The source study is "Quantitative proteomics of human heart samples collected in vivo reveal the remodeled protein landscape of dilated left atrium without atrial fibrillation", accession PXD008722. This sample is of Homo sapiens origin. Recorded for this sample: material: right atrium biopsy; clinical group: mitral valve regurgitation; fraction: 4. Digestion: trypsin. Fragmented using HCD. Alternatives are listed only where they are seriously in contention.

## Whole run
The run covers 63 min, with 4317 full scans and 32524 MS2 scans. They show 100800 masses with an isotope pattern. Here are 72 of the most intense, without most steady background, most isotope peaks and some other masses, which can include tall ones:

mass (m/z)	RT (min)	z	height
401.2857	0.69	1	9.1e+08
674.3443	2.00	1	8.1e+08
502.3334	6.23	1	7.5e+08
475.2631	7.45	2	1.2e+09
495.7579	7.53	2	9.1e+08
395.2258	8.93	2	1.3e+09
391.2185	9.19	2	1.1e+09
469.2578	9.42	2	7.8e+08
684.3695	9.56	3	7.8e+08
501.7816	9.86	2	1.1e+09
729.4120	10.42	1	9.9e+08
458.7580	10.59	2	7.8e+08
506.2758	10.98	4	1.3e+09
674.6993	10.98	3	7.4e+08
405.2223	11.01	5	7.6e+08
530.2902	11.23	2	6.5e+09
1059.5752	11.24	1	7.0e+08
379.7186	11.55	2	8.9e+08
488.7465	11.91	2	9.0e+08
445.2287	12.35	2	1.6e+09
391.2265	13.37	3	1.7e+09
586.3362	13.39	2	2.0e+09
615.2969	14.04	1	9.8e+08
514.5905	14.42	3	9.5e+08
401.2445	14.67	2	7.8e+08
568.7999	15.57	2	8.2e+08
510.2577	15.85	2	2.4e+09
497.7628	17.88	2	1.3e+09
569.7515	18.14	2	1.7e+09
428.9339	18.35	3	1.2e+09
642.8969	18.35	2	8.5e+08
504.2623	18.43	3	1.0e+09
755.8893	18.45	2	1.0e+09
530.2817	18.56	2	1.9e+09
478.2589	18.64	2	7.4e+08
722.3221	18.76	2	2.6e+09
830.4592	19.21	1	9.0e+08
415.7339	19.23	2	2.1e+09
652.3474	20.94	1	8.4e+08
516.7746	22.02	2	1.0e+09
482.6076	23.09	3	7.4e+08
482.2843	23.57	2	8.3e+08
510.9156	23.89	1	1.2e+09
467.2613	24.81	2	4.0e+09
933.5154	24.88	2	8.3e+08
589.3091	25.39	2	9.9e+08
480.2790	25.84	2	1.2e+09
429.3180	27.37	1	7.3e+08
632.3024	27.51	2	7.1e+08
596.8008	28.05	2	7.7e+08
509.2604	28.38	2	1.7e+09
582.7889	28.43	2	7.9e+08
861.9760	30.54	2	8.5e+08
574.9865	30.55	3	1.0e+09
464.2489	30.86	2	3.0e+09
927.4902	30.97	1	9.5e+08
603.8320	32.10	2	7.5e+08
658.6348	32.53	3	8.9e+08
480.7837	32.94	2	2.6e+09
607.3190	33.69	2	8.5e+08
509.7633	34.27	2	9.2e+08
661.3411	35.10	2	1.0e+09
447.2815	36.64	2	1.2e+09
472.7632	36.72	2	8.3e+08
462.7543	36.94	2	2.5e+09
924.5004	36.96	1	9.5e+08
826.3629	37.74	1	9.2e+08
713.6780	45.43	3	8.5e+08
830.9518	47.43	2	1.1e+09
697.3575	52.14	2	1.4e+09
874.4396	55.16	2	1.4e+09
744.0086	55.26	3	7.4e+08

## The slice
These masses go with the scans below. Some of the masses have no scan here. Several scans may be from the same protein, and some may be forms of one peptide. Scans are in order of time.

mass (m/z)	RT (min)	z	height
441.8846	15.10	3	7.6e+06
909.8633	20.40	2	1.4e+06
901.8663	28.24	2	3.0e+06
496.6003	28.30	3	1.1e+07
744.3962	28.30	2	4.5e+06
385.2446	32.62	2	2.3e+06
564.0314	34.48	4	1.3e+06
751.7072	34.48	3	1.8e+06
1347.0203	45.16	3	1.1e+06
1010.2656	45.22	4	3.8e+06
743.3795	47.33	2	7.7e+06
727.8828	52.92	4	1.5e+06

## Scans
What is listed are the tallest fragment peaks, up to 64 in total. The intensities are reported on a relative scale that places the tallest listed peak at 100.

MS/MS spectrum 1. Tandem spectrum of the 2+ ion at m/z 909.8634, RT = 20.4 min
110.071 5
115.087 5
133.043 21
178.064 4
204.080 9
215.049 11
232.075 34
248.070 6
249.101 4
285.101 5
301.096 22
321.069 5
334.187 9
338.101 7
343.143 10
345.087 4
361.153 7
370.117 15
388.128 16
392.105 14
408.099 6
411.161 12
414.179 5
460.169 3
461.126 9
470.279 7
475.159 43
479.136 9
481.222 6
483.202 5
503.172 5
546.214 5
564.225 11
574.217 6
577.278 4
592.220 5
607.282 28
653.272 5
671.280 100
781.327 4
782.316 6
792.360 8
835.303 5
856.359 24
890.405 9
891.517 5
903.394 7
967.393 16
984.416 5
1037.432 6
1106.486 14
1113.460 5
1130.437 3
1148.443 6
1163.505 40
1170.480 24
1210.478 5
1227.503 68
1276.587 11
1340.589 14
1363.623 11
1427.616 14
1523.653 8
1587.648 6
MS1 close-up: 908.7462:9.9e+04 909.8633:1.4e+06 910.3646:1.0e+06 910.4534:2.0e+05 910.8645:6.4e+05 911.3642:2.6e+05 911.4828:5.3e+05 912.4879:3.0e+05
Assignment: AC(cam)C(cam)SLGGEQGQPVHM(ox)GD [99%]
From: D-glutamate cyclase, mitochondrial (DGLUCY, Q7Z3D6)
Assigned peaks: 671.280 -> y6, 1227.503 -> y12, 475.159 -> y4, 1163.505 -> y12-CH4SO, 232.075 -> b2, 607.282 -> y6-CH4SO, 856.359 -> y8, 1170.480 -> y11, 133.043 -> imm(C(cam)), 967.393 -> y9-NH3, 392.105 -> b3, 1427.616 -> y14, 1340.589 -> y13, 1106.486 -> y11-CH4SO, 411.161 -> y4-CH4SO, 1363.623 -> y14-CH4SO, 1276.587 -> y13-CH4SO, 564.225 -> a5, 343.143 -> internal-C(cam)SL-H2O, 334.187 -> internal-PVH, 461.126 -> b4-H2O, 479.136 -> b4, 204.080 -> a2, 1523.653 -> y15-CH4SO, 792.360 -> y8-CH4SO, 338.101 -> y3, 361.153 -> internal-C(cam)SL, 1587.648 -> y15, 782.316 -> y7-NH3, 1148.443 -> b11, 248.070 -> internal-C(cam)S, 408.099 -> internal-C(cam)C(cam)S, 481.222 -> internal-PVHM(ox), 321.069 -> internal-C(cam)C(cam), 1113.460 -> y10, 984.416 -> y9, 110.071 -> imm(H), 285.101 -> internal-HM(ox), 1210.478 -> y12-NH3, 835.303 -> b8, 653.272 -> y6-H2O, 592.220 -> b5, 781.327 -> y7-H2O, 1130.437 -> b11-H2O

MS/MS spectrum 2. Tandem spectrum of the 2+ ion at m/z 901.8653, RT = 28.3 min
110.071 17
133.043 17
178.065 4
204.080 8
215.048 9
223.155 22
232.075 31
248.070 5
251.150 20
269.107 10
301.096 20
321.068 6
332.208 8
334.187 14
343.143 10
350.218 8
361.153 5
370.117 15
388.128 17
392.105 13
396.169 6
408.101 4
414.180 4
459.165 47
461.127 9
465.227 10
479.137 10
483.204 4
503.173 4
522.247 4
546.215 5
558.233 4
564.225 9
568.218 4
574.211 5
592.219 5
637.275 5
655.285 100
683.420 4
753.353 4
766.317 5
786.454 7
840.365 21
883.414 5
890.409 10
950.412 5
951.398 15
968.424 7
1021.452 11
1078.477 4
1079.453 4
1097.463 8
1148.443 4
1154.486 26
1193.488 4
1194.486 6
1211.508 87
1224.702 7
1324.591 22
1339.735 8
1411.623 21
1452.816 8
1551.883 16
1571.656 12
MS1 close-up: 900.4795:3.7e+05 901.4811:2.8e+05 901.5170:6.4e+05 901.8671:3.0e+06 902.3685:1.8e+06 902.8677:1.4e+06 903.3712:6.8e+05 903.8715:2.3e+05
Against scan 1, the neutral mass is about 16.00 Da lighter. Shared peaks include scan 1's b2, b3, b4, b5 and b11. Shifted by that mass: that scan's y4 to 459.165, y6 to 655.285, y8 to 840.365, y9 to 968.424, y10 to 1097.463.
Assignment: AC(cam)C(cam)SLGGEQGQPVHMGD [99%]
From: D-glutamate cyclase, mitochondrial (DGLUCY, Q7Z3D6)
Assigned peaks: 655.285 -> y6, 1211.508 -> y12, 459.165 -> y4, 232.075 -> b2, 1154.486 -> y11, 1324.591 -> y13, 1411.623 -> y14, 840.365 -> y8, 110.071 -> imm(H), 133.043 -> imm(C(cam)), 951.398 -> y9-NH3, 334.187 -> internal-PVH, 392.105 -> b3, 1571.656 -> y15, 465.227 -> internal-PVHM, 269.107 -> internal-HM, 343.143 -> internal-C(cam)SL-H2O, 479.137 -> b4, 461.127 -> b4-H2O, 564.225 -> a5, 204.080 -> a2, 1097.463 -> y10, 968.424 -> y9, 1194.486 -> y12-NH3, 321.068 -> internal-C(cam)C(cam), 361.153 -> internal-C(cam)SL, 248.070 -> internal-C(cam)S, 766.317 -> y7-NH3, 950.412 -> y9-H2O, 592.219 -> b5, 574.211 -> b5-H2O, 637.275 -> y6-H2O, 558.233 -> y5, 408.101 -> internal-C(cam)C(cam)S, 1079.453 -> y10-H2O, 522.247 -> internal-PVHMG, 1148.443 -> b11, 1193.488 -> y12-H2O

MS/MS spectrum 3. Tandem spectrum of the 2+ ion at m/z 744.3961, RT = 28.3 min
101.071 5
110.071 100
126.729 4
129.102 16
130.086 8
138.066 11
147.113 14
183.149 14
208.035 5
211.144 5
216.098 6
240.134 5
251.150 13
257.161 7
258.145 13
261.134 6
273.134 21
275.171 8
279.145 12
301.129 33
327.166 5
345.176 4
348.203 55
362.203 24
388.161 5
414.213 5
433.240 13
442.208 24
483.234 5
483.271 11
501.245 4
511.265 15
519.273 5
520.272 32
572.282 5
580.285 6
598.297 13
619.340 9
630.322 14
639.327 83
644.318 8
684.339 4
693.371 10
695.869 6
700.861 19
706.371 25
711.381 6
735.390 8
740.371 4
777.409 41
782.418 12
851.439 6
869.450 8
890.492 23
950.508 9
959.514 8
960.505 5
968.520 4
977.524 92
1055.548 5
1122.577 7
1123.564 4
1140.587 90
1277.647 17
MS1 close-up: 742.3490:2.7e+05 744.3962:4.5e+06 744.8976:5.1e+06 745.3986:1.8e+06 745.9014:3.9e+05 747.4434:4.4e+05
Assignment: PLHYSIASVSASQK [99%]
From: D-glutamate cyclase, mitochondrial (DGLUCY, Q7Z3D6)
Assigned peaks: 110.071 -> imm(H), 977.524 -> y10, 1140.587 -> y11, 639.327 -> y12^2+, 348.203 -> b3, 777.409 -> y8, 301.129 -> internal-HY, 520.272 -> y5, 706.371 -> y7, 362.203 -> y3, 890.492 -> y9, 273.134 -> internal-HY-CO, 1277.647 -> y12, 129.102 -> y1-H2O, 511.265 -> b4, 630.322 -> y12-H2O^2+, 183.149 -> a2, 147.113 -> y1, 251.150 -> internal-LH, 433.240 -> y4, 258.145 -> y2-NH3, 598.297 -> b5, 782.418 -> b7, 483.271 -> a4, 693.371 -> b6-H2O, 619.340 -> y6, 950.508 -> b9-H2O, 869.450 -> b8, 735.390 -> prec-H2O^2+, 959.514 -> y10-H2O, 275.171 -> y2, 130.086 -> y1-NH3, 1122.577 -> y11-H2O, 257.161 -> y2-H2O, 695.869 -> y13^2+, 580.285 -> b5-H2O, 711.381 -> b6, 851.439 -> b8-H2O, 216.098 -> internal-SQ, 519.273 -> b10-H2O^2+, 414.213 -> internal-LHY, 960.505 -> y10-NH3, 1055.548 -> b10, 211.144 -> b2, 388.161 -> internal-HYS, 101.071 -> imm(Q), 968.520 -> b9, 1123.564 -> y11-NH3, 501.245 -> internal-LHYS, 345.176 -> y3-NH3

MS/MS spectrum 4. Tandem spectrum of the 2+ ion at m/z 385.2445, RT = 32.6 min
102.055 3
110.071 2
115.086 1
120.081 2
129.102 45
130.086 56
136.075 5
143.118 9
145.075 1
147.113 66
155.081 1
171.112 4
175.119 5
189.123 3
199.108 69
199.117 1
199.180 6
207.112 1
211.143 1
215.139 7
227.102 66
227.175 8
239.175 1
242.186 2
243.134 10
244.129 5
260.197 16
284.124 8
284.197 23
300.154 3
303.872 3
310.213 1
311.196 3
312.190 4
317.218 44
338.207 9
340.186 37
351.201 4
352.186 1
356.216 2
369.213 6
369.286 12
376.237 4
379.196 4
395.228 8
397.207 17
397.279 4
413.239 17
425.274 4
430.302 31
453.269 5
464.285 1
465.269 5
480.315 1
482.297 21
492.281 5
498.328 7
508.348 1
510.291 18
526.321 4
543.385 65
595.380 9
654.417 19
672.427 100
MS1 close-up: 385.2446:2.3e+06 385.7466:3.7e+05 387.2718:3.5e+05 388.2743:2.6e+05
Assignment: PELLGIK [99%]
From: D-glutamate cyclase, mitochondrial (DGLUCY, Q7Z3D6)
Assigned peaks: 672.427 -> y6, 199.108 -> a2, 227.102 -> b2, 147.113 -> y1, 543.385 -> y5, 130.086 -> y1-NH3, 129.102 -> y1-H2O, 317.218 -> y3, 340.186 -> b3, 430.302 -> y4, 284.197 -> internal-LLG, 482.297 -> a5, 654.417 -> y6-H2O, 510.291 -> b5, 413.239 -> internal-ELLG, 260.197 -> y2, 243.134 -> internal-EL, 143.118 -> internal-LG-CO, 338.207 -> internal-ELL-H2O, 227.175 -> internal-LL, 215.139 -> internal-EL-CO, 199.180 -> internal-LL-CO, 492.281 -> b5-H2O, 453.269 -> b4, 376.237 -> prec-H2O^2+, 171.112 -> internal-LG, 425.274 -> a4, 397.279 -> internal-LLGI, 312.190 -> a3, 102.055 -> imm(E), 356.216 -> internal-ELL, 242.186 -> y2-H2O

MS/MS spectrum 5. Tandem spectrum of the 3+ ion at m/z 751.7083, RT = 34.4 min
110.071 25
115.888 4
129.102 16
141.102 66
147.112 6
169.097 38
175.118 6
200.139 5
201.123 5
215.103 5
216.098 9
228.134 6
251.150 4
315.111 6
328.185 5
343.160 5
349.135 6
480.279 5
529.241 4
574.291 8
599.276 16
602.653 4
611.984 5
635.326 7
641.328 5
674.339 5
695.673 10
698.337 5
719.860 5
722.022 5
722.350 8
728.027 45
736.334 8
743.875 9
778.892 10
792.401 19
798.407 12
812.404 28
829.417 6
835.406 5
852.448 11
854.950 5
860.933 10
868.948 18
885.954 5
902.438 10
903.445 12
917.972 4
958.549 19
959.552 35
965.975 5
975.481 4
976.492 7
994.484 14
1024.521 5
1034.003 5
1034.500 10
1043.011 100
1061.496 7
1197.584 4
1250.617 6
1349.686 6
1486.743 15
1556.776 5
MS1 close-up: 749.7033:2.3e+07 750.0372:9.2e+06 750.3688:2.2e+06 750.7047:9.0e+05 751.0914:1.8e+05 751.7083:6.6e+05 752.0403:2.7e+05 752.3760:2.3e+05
Assignment: APPGC(cam)LTPERIPEVHHISQD [99%]
From: D-glutamate cyclase, mitochondrial (DGLUCY, Q7Z3D6)
Assigned peaks: 1043.011 -> y18^2+, 141.102 -> a2, 728.027 -> y19^3+, 169.097 -> b2, 110.071 -> imm(H), 599.276 -> y5, 994.484 -> y17^2+, 695.673 -> y18^3+, 1034.500 -> y18-NH3^2+, 778.892 -> y13^2+, 216.098 -> internal-SQ, 736.334 -> y6, 1061.496 -> y9, 349.135 -> y3, 315.111 -> internal-PGC(cam), 829.417 -> y14^2+, 1034.003 -> y18-H2O^2+, 835.406 -> y7, 1556.776 -> y13, 965.975 -> y16^2+, 885.954 -> y15^2+, 201.123 -> internal-IS, 251.150 -> internal-HI, 529.241 -> internal-PGC(cam)LT

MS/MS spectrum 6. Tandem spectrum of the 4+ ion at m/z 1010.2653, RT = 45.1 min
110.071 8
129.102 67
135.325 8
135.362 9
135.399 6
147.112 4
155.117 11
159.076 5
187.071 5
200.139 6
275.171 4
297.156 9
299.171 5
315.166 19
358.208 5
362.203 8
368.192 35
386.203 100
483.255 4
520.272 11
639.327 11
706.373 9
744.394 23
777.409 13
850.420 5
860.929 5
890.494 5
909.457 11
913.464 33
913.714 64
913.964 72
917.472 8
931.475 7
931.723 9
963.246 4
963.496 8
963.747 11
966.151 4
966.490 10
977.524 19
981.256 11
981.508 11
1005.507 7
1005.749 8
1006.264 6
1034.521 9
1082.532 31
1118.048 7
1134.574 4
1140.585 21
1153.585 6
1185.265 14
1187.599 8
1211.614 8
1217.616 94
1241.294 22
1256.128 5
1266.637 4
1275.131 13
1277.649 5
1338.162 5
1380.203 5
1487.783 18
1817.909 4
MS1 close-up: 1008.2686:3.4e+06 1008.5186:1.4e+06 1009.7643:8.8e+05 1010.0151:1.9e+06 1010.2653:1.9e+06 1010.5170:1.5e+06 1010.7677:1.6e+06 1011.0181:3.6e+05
Assignment: DAKAPPGC(cam)LTPERIPEVHHISQDPLHYSIASVSASQK via the M+2 peak [99%]
From: D-glutamate cyclase, mitochondrial (DGLUCY, Q7Z3D6)
Assigned peaks: 386.203 -> b4, 1217.616 -> b22^2+, 129.102 -> y1-H2O, 368.192 -> b4-H2O, 744.394 -> y14^2+, 1241.294 -> y34^3+, 1140.585 -> y11, 977.524 -> y10, 315.166 -> b3, 1487.783 -> y14, 1185.265 -> y32^3+, 1275.131 -> b23^2+, 777.409 -> y8, 520.272 -> y5, 963.747 -> y35^4+ M+2, 639.327 -> y12^2+, 909.457 -> y17^2+, 966.490 -> b26^3+ M+1, 297.156 -> b3-H2O, 1034.521 -> y19^2+, 706.373 -> y7, 963.496 -> y35^4+ M+1, 362.203 -> y3, 110.071 -> imm(H), 1005.507 -> prec-NH3^4+, 200.139 -> internal-AK, 1153.585 -> b21^2+, 358.208 -> a4, 1277.649 -> y12, 890.494 -> y9, 187.071 -> b2, 850.420 -> b23^3+, 159.076 -> a2, 1380.203 -> b25^2+, 966.151 -> b26^3+, 1817.909 -> y17, 963.246 -> y35^4+, 483.255 -> b5, 275.171 -> y2, 147.112 -> y1

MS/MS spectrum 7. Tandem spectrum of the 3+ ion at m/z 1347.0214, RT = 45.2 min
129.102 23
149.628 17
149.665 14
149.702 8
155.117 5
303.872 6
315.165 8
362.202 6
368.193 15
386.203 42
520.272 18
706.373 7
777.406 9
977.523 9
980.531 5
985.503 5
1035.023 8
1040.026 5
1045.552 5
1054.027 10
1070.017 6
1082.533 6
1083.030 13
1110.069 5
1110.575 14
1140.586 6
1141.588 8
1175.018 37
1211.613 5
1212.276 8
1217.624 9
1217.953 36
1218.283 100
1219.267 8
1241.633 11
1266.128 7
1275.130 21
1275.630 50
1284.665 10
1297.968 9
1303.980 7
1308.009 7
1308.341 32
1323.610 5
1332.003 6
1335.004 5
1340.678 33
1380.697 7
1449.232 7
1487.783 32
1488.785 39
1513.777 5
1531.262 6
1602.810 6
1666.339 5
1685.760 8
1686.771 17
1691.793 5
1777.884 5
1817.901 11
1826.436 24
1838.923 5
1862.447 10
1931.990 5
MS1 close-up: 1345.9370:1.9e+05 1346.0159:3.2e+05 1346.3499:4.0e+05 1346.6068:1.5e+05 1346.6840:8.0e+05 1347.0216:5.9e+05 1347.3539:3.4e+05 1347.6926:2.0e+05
Assignment: DAKAPPGC(cam)LTPERIPEVHHISQ(deam)DPLHYSIASVSASQK via the M+2 peak [65%]; else DAKAPPGC(cam)LTPERIPEVHHISQDPLHYSIASVSASQK via the M+3 peak [25%]
Deamidation and a 13C precursor both add about 1 Da.
From: D-glutamate cyclase, mitochondrial (DGLUCY, Q7Z3D6)
Assigned peaks (best match): 1275.630 -> b23^2+, 386.203 -> b4, 1488.785 -> y14 M+1, 1340.678 -> prec-NH3^3+, 1308.341 -> y36^3+ M+1, 1487.783 -> y14, 1826.436 -> y33^2+, 129.102 -> y1-H2O, 520.272 -> y5, 368.193 -> b4-H2O, 1110.575 -> b20^2+ M+1, 1817.901 -> y33-NH3^2+, 777.406 -> y8, 977.523 -> y10, 1141.588 -> y11 M+1, 315.165 -> b3, 1035.023 -> y19^2+, 706.373 -> y7, 1449.232 -> b26^2+, 1380.697 -> b25^2+, 1308.009 -> y36^3+, 1266.128 -> y23^2+, 362.202 -> y3, 1140.586 -> y11, 1602.810 -> y15, 1110.069 -> b20^2+, 1777.884 -> y32^2+, 1931.990 -> y18, 1513.777 -> y27^2+, 1666.339 -> b30^2+

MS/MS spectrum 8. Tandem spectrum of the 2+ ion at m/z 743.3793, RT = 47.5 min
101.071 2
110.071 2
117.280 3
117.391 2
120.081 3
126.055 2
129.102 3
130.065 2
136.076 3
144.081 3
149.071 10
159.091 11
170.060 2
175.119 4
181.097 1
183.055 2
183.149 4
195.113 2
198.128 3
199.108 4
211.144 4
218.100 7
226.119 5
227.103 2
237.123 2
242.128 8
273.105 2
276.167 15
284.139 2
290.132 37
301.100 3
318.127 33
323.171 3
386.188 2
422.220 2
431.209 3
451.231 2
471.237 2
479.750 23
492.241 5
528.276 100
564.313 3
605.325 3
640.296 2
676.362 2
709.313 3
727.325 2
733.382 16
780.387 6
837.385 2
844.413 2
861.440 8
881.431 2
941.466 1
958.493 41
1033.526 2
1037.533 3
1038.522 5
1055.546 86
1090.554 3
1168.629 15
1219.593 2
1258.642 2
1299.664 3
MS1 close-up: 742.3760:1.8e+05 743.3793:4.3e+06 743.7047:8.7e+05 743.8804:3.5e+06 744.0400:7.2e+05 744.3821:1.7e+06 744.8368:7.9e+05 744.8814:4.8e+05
Assignment: WMLPPQGAISETR [99%]
From: D-glutamate cyclase, mitochondrial (DGLUCY, Q7Z3D6)
Assigned peaks: 528.276 -> y10^2+, 1055.546 -> y10, 958.493 -> y9, 290.132 -> a2, 318.127 -> b2, 479.750 -> y9^2+, 733.382 -> y7, 276.167 -> y2, 1168.629 -> y11, 159.091 -> imm(W), 861.440 -> y8, 1038.522 -> y10-NH3, 492.241 -> y4, 226.119 -> internal-PQ, 183.149 -> internal-LP-CO, 211.144 -> internal-LP, 175.119 -> y1, 605.325 -> y5, 431.209 -> b3, 323.171 -> internal-PPQ, 1037.533 -> y10-H2O, 564.313 -> internal-PPQGAI, 1299.664 -> y12, 844.413 -> y8-NH3, 195.113 -> internal-PP, 422.220 -> y8-H2O^2+, 471.237 -> y9-NH3^2+, 676.362 -> y6, 451.231 -> internal-PPQGA, 101.071 -> imm(Q), 881.431 -> b8, 941.466 -> y9-NH3

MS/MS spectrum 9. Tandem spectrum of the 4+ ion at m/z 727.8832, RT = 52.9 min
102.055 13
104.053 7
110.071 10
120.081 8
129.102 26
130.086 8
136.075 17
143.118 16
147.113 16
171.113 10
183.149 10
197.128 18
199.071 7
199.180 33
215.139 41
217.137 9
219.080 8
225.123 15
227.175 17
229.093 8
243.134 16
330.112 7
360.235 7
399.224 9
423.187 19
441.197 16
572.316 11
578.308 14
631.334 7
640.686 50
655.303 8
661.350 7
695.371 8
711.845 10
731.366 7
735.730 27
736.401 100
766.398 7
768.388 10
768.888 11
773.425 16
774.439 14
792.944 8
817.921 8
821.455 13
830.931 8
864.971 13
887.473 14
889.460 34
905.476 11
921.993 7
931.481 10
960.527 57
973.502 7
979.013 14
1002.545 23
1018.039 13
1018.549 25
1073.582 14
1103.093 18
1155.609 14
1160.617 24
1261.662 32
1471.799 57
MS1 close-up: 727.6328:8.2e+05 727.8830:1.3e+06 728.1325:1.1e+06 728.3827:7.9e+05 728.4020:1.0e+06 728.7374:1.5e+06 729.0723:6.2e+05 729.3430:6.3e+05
Assignment: ELESMIGIDPGNRGIGHLLC(cam)KDELLK via the M+1 peak [90%]
From: D-glutamate cyclase, mitochondrial (DGLUCY, Q7Z3D6)
Assigned peaks: 960.527 -> y17^2+, 640.686 -> y17^3+, 215.139 -> a2, 735.730 -> y20^3+, 129.102 -> y1-H2O, 1018.549 -> y18^2+ M+1, 1103.093 -> y20^2+, 441.197 -> b4-H2O, 243.134 -> b2, 147.113 -> y1, 773.425 -> y21^3+, 225.123 -> b2-H2O, 1018.039 -> y18^2+, 102.055 -> a1, 905.476 -> y7, 110.071 -> imm(H), 399.224 -> internal-IGID, 130.086 -> y1-NH3, 695.371 -> y25^4+, 104.053 -> imm(M)

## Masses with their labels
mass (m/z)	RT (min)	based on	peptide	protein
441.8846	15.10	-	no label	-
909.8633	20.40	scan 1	AC(cam)C(cam)SLGGEQGQPVHM(ox)GD	DGLUCY
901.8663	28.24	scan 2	AC(cam)C(cam)SLGGEQGQPVHMGD	DGLUCY
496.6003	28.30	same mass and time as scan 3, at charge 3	PLHYSIASVSASQK	DGLUCY
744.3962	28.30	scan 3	PLHYSIASVSASQK	DGLUCY
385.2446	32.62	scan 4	PELLGIK	DGLUCY
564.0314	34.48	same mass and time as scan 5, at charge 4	APPGC(cam)LTPERIPEVHHISQD	DGLUCY
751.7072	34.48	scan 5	APPGC(cam)LTPERIPEVHHISQD	DGLUCY
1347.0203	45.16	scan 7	DAKAPPGC(cam)LTPERIPEVHHISQ(deam)DPLHYSIASVSASQK via the M+2 peak (uncertain)	DGLUCY
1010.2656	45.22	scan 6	DAKAPPGC(cam)LTPERIPEVHHISQDPLHYSIASVSASQK via the M+2 peak	DGLUCY
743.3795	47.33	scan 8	WMLPPQGAISETR	DGLUCY
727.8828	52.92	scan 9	ELESMIGIDPGNRGIGHLLC(cam)KDELLK via the M+1 peak	DGLUCY

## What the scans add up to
- Scans 1, 2, 3, 4, 5, 6, 7, 8 and 9: 7 peptides of D-glutamate cyclase, mitochondrial (DGLUCY, Q7Z3D6). These scans cover residues 74-86, 180-203, 258-294 and 297-322 of its 616 residues.